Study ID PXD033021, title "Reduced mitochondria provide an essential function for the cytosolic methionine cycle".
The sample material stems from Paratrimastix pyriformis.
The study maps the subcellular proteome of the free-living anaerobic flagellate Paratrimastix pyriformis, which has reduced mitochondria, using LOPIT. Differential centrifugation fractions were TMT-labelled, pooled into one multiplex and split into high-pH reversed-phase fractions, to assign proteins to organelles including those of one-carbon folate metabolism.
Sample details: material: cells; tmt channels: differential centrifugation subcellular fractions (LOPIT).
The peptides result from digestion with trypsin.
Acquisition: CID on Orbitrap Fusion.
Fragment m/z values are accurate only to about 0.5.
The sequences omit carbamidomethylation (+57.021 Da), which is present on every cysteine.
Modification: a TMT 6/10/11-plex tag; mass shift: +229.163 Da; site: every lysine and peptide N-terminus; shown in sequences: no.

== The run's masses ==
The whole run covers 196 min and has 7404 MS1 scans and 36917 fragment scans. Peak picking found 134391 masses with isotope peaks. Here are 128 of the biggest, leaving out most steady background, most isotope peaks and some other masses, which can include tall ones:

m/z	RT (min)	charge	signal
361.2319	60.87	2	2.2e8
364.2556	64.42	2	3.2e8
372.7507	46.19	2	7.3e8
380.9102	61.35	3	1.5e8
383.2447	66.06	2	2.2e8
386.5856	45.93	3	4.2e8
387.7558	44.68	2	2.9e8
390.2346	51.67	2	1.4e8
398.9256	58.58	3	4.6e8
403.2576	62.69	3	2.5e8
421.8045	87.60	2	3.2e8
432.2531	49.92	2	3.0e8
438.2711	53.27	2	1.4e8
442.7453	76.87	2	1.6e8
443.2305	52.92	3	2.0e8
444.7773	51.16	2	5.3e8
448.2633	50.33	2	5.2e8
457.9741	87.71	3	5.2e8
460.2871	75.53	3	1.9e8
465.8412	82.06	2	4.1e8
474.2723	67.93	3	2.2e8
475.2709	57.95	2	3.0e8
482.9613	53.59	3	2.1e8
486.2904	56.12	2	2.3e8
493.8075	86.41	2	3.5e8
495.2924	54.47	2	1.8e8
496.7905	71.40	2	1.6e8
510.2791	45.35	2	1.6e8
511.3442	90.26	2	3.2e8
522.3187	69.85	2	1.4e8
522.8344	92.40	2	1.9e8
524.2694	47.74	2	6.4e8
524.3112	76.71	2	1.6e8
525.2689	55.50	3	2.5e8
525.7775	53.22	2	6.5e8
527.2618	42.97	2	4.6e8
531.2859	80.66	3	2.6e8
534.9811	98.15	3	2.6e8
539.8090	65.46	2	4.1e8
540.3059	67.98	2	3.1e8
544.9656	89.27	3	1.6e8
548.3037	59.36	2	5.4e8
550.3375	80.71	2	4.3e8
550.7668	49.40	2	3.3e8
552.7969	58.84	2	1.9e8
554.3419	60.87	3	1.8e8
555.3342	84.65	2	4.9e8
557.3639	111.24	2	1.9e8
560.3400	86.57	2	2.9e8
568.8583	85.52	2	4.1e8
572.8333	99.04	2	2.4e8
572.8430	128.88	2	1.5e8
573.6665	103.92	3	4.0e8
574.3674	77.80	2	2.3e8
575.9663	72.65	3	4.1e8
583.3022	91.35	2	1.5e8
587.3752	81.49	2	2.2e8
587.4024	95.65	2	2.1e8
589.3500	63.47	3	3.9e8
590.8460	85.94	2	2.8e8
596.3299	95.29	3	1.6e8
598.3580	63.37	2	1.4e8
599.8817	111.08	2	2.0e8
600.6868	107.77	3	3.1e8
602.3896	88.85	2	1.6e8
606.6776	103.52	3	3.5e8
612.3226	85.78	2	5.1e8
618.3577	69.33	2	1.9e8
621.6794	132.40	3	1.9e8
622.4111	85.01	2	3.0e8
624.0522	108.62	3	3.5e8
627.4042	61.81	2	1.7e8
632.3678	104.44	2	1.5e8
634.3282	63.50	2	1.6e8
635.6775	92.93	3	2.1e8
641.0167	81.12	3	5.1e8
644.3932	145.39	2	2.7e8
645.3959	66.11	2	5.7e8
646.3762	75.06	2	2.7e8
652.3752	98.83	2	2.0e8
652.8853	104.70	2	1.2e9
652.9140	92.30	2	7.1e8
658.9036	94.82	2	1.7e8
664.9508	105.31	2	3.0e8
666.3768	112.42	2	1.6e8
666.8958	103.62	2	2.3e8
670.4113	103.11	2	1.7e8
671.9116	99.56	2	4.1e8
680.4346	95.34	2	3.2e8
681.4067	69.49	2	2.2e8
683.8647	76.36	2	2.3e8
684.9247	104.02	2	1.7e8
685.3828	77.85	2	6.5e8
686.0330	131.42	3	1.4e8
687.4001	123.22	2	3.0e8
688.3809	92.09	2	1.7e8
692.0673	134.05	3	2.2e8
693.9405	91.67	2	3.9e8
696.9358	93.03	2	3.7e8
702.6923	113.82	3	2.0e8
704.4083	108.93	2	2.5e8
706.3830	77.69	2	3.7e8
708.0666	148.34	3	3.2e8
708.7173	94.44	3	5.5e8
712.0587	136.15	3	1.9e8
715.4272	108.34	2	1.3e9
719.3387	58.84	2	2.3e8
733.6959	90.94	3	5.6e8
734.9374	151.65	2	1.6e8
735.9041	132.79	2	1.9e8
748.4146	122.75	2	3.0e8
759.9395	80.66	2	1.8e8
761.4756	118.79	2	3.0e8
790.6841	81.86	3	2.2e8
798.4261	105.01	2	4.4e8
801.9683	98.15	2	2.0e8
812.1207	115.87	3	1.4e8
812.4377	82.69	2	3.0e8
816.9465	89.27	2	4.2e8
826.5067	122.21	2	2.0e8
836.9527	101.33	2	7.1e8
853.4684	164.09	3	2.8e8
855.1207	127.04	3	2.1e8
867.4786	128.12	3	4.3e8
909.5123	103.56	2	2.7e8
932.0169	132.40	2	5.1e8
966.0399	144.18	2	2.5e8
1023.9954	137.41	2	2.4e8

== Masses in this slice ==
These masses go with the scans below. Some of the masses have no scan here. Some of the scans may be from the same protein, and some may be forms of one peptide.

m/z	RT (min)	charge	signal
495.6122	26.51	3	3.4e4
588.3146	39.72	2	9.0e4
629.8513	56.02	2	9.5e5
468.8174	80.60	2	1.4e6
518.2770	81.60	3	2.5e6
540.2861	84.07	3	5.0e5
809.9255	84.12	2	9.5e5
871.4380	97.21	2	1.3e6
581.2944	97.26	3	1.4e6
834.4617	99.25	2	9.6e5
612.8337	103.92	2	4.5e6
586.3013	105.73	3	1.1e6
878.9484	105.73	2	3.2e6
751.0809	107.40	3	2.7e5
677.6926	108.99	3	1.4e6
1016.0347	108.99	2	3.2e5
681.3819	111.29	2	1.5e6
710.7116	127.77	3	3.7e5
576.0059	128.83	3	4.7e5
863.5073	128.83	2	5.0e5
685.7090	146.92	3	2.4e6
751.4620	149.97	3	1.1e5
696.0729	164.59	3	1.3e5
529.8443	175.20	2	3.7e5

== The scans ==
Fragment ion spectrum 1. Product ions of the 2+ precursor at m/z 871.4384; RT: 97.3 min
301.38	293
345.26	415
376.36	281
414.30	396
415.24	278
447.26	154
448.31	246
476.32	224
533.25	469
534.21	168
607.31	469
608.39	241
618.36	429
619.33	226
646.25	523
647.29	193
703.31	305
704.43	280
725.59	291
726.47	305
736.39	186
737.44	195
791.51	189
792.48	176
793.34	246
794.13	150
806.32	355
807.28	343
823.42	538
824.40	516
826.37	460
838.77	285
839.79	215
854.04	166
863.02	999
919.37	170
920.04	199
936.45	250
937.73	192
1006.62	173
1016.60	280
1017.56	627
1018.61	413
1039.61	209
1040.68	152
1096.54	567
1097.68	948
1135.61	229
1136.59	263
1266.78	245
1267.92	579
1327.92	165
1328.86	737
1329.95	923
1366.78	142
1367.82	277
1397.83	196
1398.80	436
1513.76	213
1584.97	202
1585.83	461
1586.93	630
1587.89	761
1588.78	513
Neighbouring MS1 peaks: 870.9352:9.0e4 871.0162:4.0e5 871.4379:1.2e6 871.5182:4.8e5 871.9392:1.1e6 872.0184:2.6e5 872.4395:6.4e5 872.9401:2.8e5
Best candidate: DMGICLSECAK (very strong, 99%)
Protein: 2-hydroxy-3-oxopropionate reductase (PAPYR_5753, A0ABQ8UJZ9)
Ions assigned: 376.36 [y1], 447.26 [y2], 607.31 [y3], 736.39 [y4], 823.42 [y5], 936.45 [y6], 1096.54 [y7], 345.26 [b1], 476.32 [b2], 533.25 [b3], 646.25 [b4], 806.32 [b5], 919.37 [b6], 1006.62 [b7], 1135.61 [b8], 448.31 [a2], 618.36 [a4], 534.21 [b3 iso1], 608.39 [y3 iso1], 647.29 [b4 iso1]

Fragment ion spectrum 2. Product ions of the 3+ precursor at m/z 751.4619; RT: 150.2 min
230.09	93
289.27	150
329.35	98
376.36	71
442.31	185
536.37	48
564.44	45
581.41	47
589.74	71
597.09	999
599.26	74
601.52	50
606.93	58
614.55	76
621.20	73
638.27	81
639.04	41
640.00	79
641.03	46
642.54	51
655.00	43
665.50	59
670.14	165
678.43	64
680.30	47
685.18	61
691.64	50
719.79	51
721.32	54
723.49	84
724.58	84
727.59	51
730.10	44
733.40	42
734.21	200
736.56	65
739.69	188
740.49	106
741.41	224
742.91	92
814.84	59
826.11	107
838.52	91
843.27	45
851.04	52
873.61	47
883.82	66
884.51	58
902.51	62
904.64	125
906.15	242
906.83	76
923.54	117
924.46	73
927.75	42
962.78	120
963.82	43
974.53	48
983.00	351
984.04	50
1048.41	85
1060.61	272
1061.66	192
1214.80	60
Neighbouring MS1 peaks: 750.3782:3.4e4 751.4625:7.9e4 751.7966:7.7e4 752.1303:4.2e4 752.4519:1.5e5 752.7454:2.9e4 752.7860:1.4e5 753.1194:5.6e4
Best candidate: not identified

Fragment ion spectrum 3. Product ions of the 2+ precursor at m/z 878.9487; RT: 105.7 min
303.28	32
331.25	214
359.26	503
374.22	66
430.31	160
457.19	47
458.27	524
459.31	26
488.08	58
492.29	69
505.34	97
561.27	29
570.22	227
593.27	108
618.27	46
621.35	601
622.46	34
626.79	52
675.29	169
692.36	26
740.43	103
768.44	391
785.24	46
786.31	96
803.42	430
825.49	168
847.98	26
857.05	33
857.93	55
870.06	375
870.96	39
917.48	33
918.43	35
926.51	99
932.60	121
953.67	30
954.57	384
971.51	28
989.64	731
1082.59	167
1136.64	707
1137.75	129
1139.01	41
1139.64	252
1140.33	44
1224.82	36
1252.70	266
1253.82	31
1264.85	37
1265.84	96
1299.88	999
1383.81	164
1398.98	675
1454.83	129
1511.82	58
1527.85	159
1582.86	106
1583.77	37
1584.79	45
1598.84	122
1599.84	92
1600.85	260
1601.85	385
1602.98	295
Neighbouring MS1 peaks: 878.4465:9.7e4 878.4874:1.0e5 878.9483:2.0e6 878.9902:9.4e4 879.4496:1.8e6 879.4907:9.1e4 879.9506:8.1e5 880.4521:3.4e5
Best candidate: EVYFGEQGIMAGAR (very strong, 99%)
Protein: 2-hydroxy-3-oxopropionate reductase (PAPYR_5753, A0ABQ8UJZ9)
Ions assigned: 303.28 [y3], 374.22 [y4], 505.34 [y5], 618.27 [y6], 675.29 [y7], 803.42 [y8], 932.60 [y9], 989.64 [y10], 1136.64 [y11], 1299.88 [y12], 1398.98 [y13], 359.26 [b1], 458.27 [b2], 621.35 [b3], 768.44 [b4], 825.49 [b5], 954.57 [b6], 1082.59 [b7], 1139.64 [b8], 1252.70 [b9], 1383.81 [b10], 1454.83 [b11], 1511.82 [b12], 1582.86 [b13], 971.51 [y10-H2O], 331.25 [a1], 430.31 [a2], 593.27 [a3], 740.43 [a4], 926.51 [a6], 870.06 [precursor-H2O^2+], 459.31 [b2 iso1], 622.46 [b3 iso1], 1137.75 [y11 iso1], 1253.82 [b9 iso1], 1583.77 [b13 iso1]

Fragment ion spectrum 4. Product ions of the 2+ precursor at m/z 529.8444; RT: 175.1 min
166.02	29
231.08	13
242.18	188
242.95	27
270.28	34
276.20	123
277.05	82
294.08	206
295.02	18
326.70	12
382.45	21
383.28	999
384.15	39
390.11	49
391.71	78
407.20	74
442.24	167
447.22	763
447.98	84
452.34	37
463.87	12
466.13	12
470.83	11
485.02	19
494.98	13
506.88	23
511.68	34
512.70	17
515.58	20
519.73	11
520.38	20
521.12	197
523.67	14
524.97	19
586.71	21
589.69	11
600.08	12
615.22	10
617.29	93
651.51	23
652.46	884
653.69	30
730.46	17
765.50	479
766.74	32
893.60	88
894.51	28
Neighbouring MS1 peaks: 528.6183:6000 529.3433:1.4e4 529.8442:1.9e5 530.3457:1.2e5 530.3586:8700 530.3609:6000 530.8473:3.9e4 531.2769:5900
Best candidate: VLPILQF (very strong, 99%)
Protein: 2-hydroxy-3-oxopropionate reductase (PAPYR_5753, A0ABQ8UJZ9)
Ions assigned: 166.02 [y1], 294.08 [y2], 407.20 [y3], 520.38 [y4], 617.29 [y5], 442.24 [b2], 652.46 [b4], 765.50 [b5], 893.60 [b6], 276.20 [y2-H2O], 390.11 [y3-NH3], 521.12 [precursor-H2O^2+], 894.51 [b6 iso1]

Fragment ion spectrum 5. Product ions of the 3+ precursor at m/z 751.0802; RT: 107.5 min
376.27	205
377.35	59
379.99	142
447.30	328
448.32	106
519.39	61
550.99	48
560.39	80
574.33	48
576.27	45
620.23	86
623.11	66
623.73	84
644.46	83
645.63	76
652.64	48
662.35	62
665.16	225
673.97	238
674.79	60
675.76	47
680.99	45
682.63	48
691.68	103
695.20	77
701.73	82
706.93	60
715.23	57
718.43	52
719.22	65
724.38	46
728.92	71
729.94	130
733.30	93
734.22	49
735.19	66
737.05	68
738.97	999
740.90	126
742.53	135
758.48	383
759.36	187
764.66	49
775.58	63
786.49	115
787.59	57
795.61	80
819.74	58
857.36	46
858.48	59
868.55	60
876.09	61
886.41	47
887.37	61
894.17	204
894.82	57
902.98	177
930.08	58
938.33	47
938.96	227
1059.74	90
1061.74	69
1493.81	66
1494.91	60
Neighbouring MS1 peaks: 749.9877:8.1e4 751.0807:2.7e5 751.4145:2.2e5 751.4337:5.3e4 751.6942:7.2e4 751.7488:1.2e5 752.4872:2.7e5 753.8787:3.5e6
Best candidate: SGSILVDCTTTEPTLAK (very strong, 99%)
Protein: 2-hydroxy-3-oxopropionate reductase (PAPYR_5753, A0ABQ8UJZ9)
Ions assigned: 376.27 [y1], 447.30 [y2], 560.39 [y3], 758.48 [y5], 379.99 [y5^2+], 733.30 [y11^2+], 574.33 [b4], 786.49 [b6], 1493.81 [b12], 902.98 [b15^2+], 938.96 [b16^2+], 644.46 [y4-NH3], 724.38 [y11-H2O^2+], 673.97 [b11-H2O^2+], 894.17 [b15-H2O^2+], 377.35 [y1 iso1], 448.32 [y2 iso1], 759.36 [y5 iso1], 787.59 [b6 iso1], 1494.91 [b12 iso1]

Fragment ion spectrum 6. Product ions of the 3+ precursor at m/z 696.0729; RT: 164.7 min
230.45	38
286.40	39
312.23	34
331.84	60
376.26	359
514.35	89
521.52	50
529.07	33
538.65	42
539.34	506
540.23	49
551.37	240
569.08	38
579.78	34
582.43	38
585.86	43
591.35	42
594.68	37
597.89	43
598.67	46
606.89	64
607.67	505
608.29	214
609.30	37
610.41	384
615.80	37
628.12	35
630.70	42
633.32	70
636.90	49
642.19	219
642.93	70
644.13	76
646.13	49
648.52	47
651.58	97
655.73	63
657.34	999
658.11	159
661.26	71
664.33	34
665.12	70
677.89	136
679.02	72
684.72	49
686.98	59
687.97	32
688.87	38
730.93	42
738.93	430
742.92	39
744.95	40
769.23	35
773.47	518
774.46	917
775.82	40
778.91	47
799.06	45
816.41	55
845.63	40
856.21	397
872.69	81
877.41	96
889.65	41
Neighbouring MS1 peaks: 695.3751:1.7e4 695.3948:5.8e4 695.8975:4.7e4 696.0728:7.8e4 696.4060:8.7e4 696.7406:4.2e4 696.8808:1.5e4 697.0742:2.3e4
Best candidate: SIMVGVVEGLVYAYK (very strong, 99%)
Protein: 2-hydroxy-3-oxopropionate reductase (PAPYR_5753, A0ABQ8UJZ9)
Ions assigned: 376.26 [y1], 539.34 [y2], 610.41 [y3], 773.47 [y4], 872.69 [y5], 551.37 [b9^2+], 607.67 [b10^2+], 657.34 [b11^2+], 738.93 [b12^2+], 774.46 [b13^2+], 856.21 [b14^2+], 540.23 [y2 iso1]

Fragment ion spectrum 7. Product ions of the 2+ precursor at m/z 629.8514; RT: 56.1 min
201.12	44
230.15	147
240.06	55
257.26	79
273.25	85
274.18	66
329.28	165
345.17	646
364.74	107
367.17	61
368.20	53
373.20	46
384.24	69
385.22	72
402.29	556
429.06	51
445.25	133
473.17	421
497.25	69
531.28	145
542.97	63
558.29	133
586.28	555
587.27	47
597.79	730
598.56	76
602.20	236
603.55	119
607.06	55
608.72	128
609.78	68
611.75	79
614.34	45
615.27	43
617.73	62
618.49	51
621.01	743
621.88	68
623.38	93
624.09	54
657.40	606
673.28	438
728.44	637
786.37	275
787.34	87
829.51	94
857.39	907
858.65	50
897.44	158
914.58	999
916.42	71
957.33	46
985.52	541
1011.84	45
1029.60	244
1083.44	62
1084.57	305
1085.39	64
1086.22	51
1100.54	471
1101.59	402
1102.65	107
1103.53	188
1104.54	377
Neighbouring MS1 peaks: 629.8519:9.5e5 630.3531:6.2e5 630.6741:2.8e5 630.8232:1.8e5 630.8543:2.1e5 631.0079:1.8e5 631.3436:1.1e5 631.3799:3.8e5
Best candidate: DQLAAEQVR (very strong, 99%)
Protein: Uncharacterized protein (PAPYR_11871, A0ABQ8U8E3)
Ions assigned: 274.18 [y2], 402.29 [y3], 531.28 [y4], 602.20 [y5], 673.28 [y6], 786.37 [y7], 914.58 [y8], 345.17 [b1], 473.17 [b2], 586.28 [b3], 657.40 [b4], 728.44 [b5], 857.39 [b6], 985.52 [b7], 1084.57 [b8], 384.24 [y3-H2O], 385.22 [y3-NH3], 897.44 [y8-NH3], 445.25 [a2], 558.29 [a3], 621.01 [precursor-H2O^2+], 587.27 [b3 iso1], 787.34 [y7 iso1], 1085.39 [b8 iso1]

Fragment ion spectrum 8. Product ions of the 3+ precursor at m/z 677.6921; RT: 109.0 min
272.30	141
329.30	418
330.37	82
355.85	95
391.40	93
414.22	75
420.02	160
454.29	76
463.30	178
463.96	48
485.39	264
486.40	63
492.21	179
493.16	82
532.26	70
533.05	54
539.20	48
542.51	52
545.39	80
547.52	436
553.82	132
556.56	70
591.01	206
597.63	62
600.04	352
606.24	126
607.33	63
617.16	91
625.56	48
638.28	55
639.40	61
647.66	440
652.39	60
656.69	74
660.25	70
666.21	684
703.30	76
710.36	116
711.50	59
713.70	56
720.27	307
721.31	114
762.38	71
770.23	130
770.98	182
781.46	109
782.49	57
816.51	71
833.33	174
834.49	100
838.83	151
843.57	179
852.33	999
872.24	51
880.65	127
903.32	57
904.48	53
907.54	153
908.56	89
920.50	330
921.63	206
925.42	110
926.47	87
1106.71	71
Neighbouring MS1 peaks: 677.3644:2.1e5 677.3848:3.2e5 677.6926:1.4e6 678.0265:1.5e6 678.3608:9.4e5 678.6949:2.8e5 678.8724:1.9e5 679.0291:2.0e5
Best candidate: AIAPGAAGSWSLNNYGPR (very strong, 99%)
Protein: 2-hydroxy-3-oxopropionate reductase (PAPYR_5753, A0ABQ8UJZ9)
Ions assigned: 272.30 [y2], 329.30 [y3], 492.21 [y4], 606.24 [y5], 720.27 [y6], 833.33 [y7], 920.50 [y8], 1106.71 [y9], 553.82 [y9^2+], 597.63 [y10^2+], 414.22 [b2], 485.39 [b3], 639.40 [b5], 710.36 [b6], 355.85 [b6^2+], 781.46 [b7], 391.40 [b7^2+], 925.42 [b9], 463.30 [b9^2+], 556.56 [b10^2+], 600.04 [b11^2+], 770.23 [b14^2+], 852.33 [b15^2+], 880.65 [b16^2+], 703.30 [y6-NH3], 907.54 [b9-H2O], 454.29 [b9-H2O^2+], 547.52 [b10-H2O^2+], 591.01 [b11-H2O^2+], 647.66 [b12-H2O^2+], 486.40 [b3 iso1], 607.33 [y5 iso1], 711.50 [b6 iso1], 721.31 [y6 iso1], 782.49 [b7 iso1], 834.49 [y7 iso1], 908.56 [b9-H2O iso1], 921.63 [y8 iso1]

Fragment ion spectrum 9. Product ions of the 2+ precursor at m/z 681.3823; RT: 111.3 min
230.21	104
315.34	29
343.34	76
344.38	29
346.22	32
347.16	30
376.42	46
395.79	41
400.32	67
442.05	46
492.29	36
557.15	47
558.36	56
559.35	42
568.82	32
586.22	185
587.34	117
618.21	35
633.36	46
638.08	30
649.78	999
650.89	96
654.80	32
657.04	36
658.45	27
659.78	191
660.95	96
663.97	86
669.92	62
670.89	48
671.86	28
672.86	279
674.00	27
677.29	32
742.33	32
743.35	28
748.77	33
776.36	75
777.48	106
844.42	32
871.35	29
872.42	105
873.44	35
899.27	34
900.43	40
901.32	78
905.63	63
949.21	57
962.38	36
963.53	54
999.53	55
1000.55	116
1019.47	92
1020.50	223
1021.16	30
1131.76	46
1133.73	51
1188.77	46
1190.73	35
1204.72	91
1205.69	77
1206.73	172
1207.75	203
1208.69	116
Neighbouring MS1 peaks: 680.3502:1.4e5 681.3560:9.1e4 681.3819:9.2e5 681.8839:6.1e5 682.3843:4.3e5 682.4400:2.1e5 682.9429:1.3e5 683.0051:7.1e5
Best candidate: LGWVGTGVMGR (strong, 90%)
Protein: 2-hydroxy-3-oxopropionate reductase (PAPYR_5753, A0ABQ8UJZ9)
Ions assigned: 677.29 [y7], 776.36 [y8], 962.38 [y9], 1019.47 [y10], 343.34 [b1], 400.32 [b2], 586.22 [b3], 742.33 [b5], 900.43 [b7], 999.53 [b8], 346.22 [y3-NH3], 315.34 [a1], 558.36 [a3], 872.42 [a7]

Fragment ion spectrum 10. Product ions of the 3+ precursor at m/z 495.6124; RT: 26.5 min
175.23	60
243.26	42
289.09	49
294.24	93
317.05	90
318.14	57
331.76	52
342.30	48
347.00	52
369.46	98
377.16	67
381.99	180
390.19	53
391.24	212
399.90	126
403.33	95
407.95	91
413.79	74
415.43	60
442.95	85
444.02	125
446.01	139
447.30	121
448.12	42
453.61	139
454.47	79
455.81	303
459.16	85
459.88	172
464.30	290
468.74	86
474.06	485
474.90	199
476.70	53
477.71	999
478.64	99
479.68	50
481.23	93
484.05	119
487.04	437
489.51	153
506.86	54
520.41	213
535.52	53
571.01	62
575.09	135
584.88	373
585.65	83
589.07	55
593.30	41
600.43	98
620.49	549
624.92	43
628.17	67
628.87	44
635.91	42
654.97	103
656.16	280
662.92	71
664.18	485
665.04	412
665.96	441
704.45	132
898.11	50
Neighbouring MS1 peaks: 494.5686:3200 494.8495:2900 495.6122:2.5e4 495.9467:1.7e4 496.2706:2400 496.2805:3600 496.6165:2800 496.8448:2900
Best candidate: KGHEEEAAR (very strong, 99%)
Protein: Uncharacterized protein (PAPYR_11871, A0ABQ8U8E3)
Ions assigned: 317.05 [y3], 446.01 [y4], 575.09 [y5], 391.24 [b3^2+], 455.81 [b4^2+], 520.41 [b5^2+], 584.88 [b6^2+], 620.49 [b7^2+], 656.16 [b8^2+], 294.24 [b1^2+ or y8-H2O^3+], 489.51 [precursor-H2O^3+]

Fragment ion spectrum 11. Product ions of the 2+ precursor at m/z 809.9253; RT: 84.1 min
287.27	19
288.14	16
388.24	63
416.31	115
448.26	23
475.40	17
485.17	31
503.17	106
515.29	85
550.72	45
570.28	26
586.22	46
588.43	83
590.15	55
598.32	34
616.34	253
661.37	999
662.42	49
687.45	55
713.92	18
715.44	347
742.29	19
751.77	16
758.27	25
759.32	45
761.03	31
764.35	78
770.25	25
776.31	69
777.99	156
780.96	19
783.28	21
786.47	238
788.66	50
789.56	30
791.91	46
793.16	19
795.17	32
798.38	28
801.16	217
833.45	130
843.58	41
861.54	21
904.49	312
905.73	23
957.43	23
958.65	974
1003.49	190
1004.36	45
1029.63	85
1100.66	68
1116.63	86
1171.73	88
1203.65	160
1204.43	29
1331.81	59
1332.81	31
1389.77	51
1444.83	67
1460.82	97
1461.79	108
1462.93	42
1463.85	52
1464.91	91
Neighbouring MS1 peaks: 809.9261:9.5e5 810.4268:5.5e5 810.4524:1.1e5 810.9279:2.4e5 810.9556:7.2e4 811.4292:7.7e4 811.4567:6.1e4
Best candidate: GESLVAGDAAACIR (very strong, 99%)
Protein: Uncharacterized protein (PAPYR_11871, A0ABQ8U8E3)
Ions assigned: 448.26 [y3], 661.37 [y6], 776.31 [y7], 833.45 [y8], 904.49 [y9], 1003.49 [y10], 1116.63 [y11], 1203.65 [y12], 287.27 [b1], 416.31 [b2], 503.17 [b3], 616.34 [b4], 715.44 [b5], 786.47 [b6], 843.58 [b7], 958.65 [b8], 1029.63 [b9], 1100.66 [b10], 1171.73 [b11], 1331.81 [b12], 1444.83 [b13], 759.32 [y7-NH3], 485.17 [b3-H2O], 598.32 [b4-H2O], 388.24 [a2], 475.40 [a3], 588.43 [a4], 687.45 [a5], 801.16 [precursor-H2O^2+], 662.42 [y6 iso1], 1004.36 [y10 iso1]

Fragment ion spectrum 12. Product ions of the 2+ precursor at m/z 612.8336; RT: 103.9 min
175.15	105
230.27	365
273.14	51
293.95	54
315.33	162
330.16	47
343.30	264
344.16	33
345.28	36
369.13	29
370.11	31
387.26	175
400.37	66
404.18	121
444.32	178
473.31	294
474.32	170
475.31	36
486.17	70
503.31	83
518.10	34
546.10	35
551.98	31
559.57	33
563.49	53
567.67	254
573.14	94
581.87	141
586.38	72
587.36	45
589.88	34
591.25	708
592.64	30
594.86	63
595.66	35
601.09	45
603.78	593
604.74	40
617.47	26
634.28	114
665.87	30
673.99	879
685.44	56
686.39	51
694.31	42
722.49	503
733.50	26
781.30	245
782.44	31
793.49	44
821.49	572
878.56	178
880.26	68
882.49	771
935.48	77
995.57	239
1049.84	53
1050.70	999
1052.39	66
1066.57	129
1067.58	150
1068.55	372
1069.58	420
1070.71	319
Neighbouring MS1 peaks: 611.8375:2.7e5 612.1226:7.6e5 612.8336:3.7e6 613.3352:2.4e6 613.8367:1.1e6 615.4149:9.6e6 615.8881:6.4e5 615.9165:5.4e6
Best candidate: LTFMVGGDR (very strong, 99%)
Protein: 2-hydroxy-3-oxopropionate reductase (PAPYR_5753, A0ABQ8UJZ9)
Ions assigned: 175.15 [y1], 404.18 [y4], 503.31 [y5], 634.28 [y6], 781.30 [y7], 882.49 [y8], 343.30 [b1], 444.32 [b2], 591.25 [b3], 722.49 [b4], 821.49 [b5], 878.56 [b6], 935.48 [b7], 1050.70 [b8], 273.14 [y2-NH3], 330.16 [y3-NH3], 387.26 [y4-NH3], 486.17 [y5-NH3], 315.33 [a1], 563.49 [a3], 793.49 [a5], 603.78 [precursor-H2O^2+], 782.44 [y7 iso1]

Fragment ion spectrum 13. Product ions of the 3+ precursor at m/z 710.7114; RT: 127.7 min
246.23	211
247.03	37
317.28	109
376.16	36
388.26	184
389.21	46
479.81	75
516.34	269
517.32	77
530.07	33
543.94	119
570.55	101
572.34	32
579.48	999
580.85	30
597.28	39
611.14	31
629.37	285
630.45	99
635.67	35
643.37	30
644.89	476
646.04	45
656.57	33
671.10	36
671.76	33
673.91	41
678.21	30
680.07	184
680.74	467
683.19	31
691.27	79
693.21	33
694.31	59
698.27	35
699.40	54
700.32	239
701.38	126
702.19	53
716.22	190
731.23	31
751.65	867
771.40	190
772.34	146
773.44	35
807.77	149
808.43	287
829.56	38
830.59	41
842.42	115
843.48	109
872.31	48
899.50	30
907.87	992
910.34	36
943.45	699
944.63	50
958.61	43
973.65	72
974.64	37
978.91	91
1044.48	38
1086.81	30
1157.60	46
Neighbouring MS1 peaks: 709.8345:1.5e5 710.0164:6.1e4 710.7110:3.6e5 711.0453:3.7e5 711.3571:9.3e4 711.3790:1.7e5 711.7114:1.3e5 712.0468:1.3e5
Best candidate: QTALEGEQAMAAALQAAAR (very strong, 99%)
Protein: Uncharacterized protein (PAPYR_11871, A0ABQ8U8E3)
Ions assigned: 246.23 [y2], 317.28 [y3], 388.26 [y4], 516.34 [y5], 629.37 [y6], 700.32 [y7], 771.40 [y8], 842.42 [y9], 973.65 [y10], 1044.48 [y11], 680.07 [y14^2+], 643.37 [b4], 829.56 [b6], 958.61 [b7], 543.94 [b8^2+], 1157.60 [b9], 579.48 [b9^2+], 644.89 [b10^2+], 680.74 [b11^2+], 716.22 [b12^2+], 751.65 [b13^2+], 807.77 [b14^2+], 907.87 [b16^2+], 943.45 [b17^2+], 978.91 [b18^2+], 570.55 [b9-H2O^2+], 389.21 [y4 iso1], 517.32 [y5 iso1], 630.45 [y6 iso1], 701.38 [y7 iso1], 974.64 [y10 iso1]

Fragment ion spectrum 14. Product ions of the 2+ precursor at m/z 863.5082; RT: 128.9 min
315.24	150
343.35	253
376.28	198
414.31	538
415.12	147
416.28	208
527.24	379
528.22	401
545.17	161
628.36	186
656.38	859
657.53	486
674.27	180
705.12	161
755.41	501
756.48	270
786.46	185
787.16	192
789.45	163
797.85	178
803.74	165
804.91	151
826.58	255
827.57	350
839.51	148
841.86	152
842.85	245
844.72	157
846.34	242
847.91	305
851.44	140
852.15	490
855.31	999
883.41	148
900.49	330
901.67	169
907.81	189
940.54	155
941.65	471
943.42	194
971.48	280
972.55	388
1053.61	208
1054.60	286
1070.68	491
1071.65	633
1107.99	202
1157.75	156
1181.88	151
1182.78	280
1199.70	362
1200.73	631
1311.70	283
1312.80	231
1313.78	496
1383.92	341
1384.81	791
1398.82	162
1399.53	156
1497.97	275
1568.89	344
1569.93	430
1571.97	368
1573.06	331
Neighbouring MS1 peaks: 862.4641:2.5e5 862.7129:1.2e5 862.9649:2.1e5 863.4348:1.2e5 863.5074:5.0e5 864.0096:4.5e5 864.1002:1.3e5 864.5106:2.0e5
Best candidate: LALEVANLQEQLR (very strong, 99%)
Protein: Uncharacterized protein (PAPYR_11871, A0ABQ8U8E3)
Ions assigned: 416.28 [y3], 545.17 [y4], 786.46 [y6], 900.49 [y7], 971.48 [y8], 1070.68 [y9], 1199.70 [y10], 1383.92 [y12], 343.35 [b1], 414.31 [b2], 527.24 [b3], 656.38 [b4], 755.41 [b5], 826.58 [b6], 940.54 [b7], 1053.61 [b8], 1181.88 [b9], 883.41 [y7-NH3], 315.24 [a1], 628.36 [a4], 855.31 [precursor-NH3^2+], 415.12 [b2 iso1], 657.53 [b4 iso1], 756.48 [b5 iso1], 901.67 [y7 iso1]

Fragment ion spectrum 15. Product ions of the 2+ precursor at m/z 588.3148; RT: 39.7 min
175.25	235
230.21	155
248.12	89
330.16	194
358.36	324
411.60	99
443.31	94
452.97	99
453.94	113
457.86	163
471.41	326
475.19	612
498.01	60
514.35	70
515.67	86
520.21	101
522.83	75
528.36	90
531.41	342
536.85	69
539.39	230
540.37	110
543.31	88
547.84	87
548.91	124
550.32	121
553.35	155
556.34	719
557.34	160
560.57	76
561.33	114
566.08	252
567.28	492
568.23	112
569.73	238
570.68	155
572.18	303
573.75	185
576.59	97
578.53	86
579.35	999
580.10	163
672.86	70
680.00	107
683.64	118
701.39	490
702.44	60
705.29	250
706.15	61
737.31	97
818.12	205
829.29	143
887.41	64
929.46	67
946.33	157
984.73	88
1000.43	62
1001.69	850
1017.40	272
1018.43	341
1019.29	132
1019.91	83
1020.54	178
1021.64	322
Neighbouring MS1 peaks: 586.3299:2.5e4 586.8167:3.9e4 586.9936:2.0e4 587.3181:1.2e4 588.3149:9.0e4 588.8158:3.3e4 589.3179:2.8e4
Best candidate: QLTEQGDR (very strong, 98%)
Protein: Uncharacterized protein (PAPYR_11871, A0ABQ8U8E3)
Ions assigned: 175.25 [y1], 475.19 [y4], 705.29 [y6], 358.36 [b1], 471.41 [b2], 572.18 [b3], 701.39 [b4], 829.29 [b5], 1001.69 [b7], 443.31 [a2], 330.16 [a1 or y3-NH3], 579.35 [precursor-H2O^2+], 702.44 [b4 iso1], 706.15 [y6 iso1]

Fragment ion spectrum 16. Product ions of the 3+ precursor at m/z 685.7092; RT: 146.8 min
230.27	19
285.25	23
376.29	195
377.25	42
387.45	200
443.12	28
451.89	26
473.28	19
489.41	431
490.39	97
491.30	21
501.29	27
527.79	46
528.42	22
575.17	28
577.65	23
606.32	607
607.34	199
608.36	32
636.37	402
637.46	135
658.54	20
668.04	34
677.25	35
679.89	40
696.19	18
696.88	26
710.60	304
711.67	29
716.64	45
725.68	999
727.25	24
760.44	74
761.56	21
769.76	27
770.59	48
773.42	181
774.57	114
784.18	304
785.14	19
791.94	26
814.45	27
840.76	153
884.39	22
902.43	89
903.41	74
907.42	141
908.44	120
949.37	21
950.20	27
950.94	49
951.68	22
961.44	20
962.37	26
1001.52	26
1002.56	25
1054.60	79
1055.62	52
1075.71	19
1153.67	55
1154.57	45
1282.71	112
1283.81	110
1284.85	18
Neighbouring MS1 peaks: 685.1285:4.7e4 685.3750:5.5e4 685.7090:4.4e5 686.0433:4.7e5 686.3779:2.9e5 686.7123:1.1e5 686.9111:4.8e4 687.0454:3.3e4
Best candidate: NFDPGFFVEHFIK (very strong, 99%)
Protein: 2-hydroxy-3-oxopropionate reductase (PAPYR_5753, A0ABQ8UJZ9)
Ions assigned: 376.29 [y1], 489.41 [y2], 636.37 [y3], 773.42 [y4], 387.45 [y4^2+], 902.43 [y5], 1001.52 [y6], 501.29 [y6^2+], 575.17 [y7^2+], 677.25 [y9^2+], 725.68 [y10^2+], 606.32 [b3], 760.44 [b5], 907.42 [b6], 1054.60 [b7], 527.79 [b7^2+], 1153.67 [b8], 1282.71 [b9], 710.60 [b10^2+], 784.18 [b11^2+], 840.76 [b12^2+], 679.89 [precursor-H2O^3+], 377.25 [y1 iso1], 490.39 [y2 iso1], 607.34 [b3 iso1], 637.46 [y3 iso1], 761.56 [b5 iso1], 774.57 [y4 iso1], 1055.62 [b7 iso1], 1154.57 [b8 iso1], 1283.81 [b9 iso1]

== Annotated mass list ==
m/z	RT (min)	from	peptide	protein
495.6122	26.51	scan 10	KGHEEEAAR	Uncharacterized protein (A0ABQ8U8E3)
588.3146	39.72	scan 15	QLTEQGDR	Uncharacterized protein (A0ABQ8U8E3)
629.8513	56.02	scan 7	DQLAAEQVR	Uncharacterized protein (A0ABQ8U8E3)
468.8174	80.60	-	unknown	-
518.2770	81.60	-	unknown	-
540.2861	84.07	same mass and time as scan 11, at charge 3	GESLVAGDAAACIR	Uncharacterized protein (A0ABQ8U8E3)
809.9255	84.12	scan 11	GESLVAGDAAACIR	Uncharacterized protein (A0ABQ8U8E3)
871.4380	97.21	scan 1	DMGICLSECAK	2-hydroxy-3-oxopropionate reductase (A0ABQ8UJZ9)
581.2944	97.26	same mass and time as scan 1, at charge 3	DMGICLSECAK	2-hydroxy-3-oxopropionate reductase (A0ABQ8UJZ9)
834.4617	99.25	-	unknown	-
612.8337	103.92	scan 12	LTFMVGGDR	2-hydroxy-3-oxopropionate reductase (A0ABQ8UJZ9)
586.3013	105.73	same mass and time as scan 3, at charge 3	EVYFGEQGIMAGAR	2-hydroxy-3-oxopropionate reductase (A0ABQ8UJZ9)
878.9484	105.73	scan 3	EVYFGEQGIMAGAR	2-hydroxy-3-oxopropionate reductase (A0ABQ8UJZ9)
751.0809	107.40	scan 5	SGSILVDCTTTEPTLAK	2-hydroxy-3-oxopropionate reductase (A0ABQ8UJZ9)
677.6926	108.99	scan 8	AIAPGAAGSWSLNNYGPR	2-hydroxy-3-oxopropionate reductase (A0ABQ8UJZ9)
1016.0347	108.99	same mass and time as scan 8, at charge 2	AIAPGAAGSWSLNNYGPR	2-hydroxy-3-oxopropionate reductase (A0ABQ8UJZ9)
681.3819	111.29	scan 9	LGWVGTGVMGR	2-hydroxy-3-oxopropionate reductase (A0ABQ8UJZ9)
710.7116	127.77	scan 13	QTALEGEQAMAAALQAAAR	Uncharacterized protein (A0ABQ8U8E3)
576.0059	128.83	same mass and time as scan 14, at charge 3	LALEVANLQEQLR	Uncharacterized protein (A0ABQ8U8E3)
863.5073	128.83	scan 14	LALEVANLQEQLR	Uncharacterized protein (A0ABQ8U8E3)
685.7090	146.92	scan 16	NFDPGFFVEHFIK	2-hydroxy-3-oxopropionate reductase (A0ABQ8UJZ9)
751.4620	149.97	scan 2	unknown	-
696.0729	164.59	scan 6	SIMVGVVEGLVYAYK	2-hydroxy-3-oxopropionate reductase (A0ABQ8UJZ9)
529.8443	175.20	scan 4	VLPILQF	2-hydroxy-3-oxopropionate reductase (A0ABQ8UJZ9)

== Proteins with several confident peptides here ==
- Scans 1, 3, 4, 5, 6, 8, 9, 12 and 16: 9 peptides of 2-hydroxy-3-oxopropionate reductase (PAPYR_5753, A0ABQ8UJZ9). These scans cover residues 9-19, 78-108, 138-146, 152-158, 185-199, 210-227 and 232-255 of its 323 residues.
- Scans 7, 10, 11, 13, 14 and 15: 6 peptides of Uncharacterized protein (PAPYR_11871, A0ABQ8U8E3). These scans cover residues 239-247, 258-270, 321-339, 453-461, 907-914 and 1222-1235 of its 1566 residues.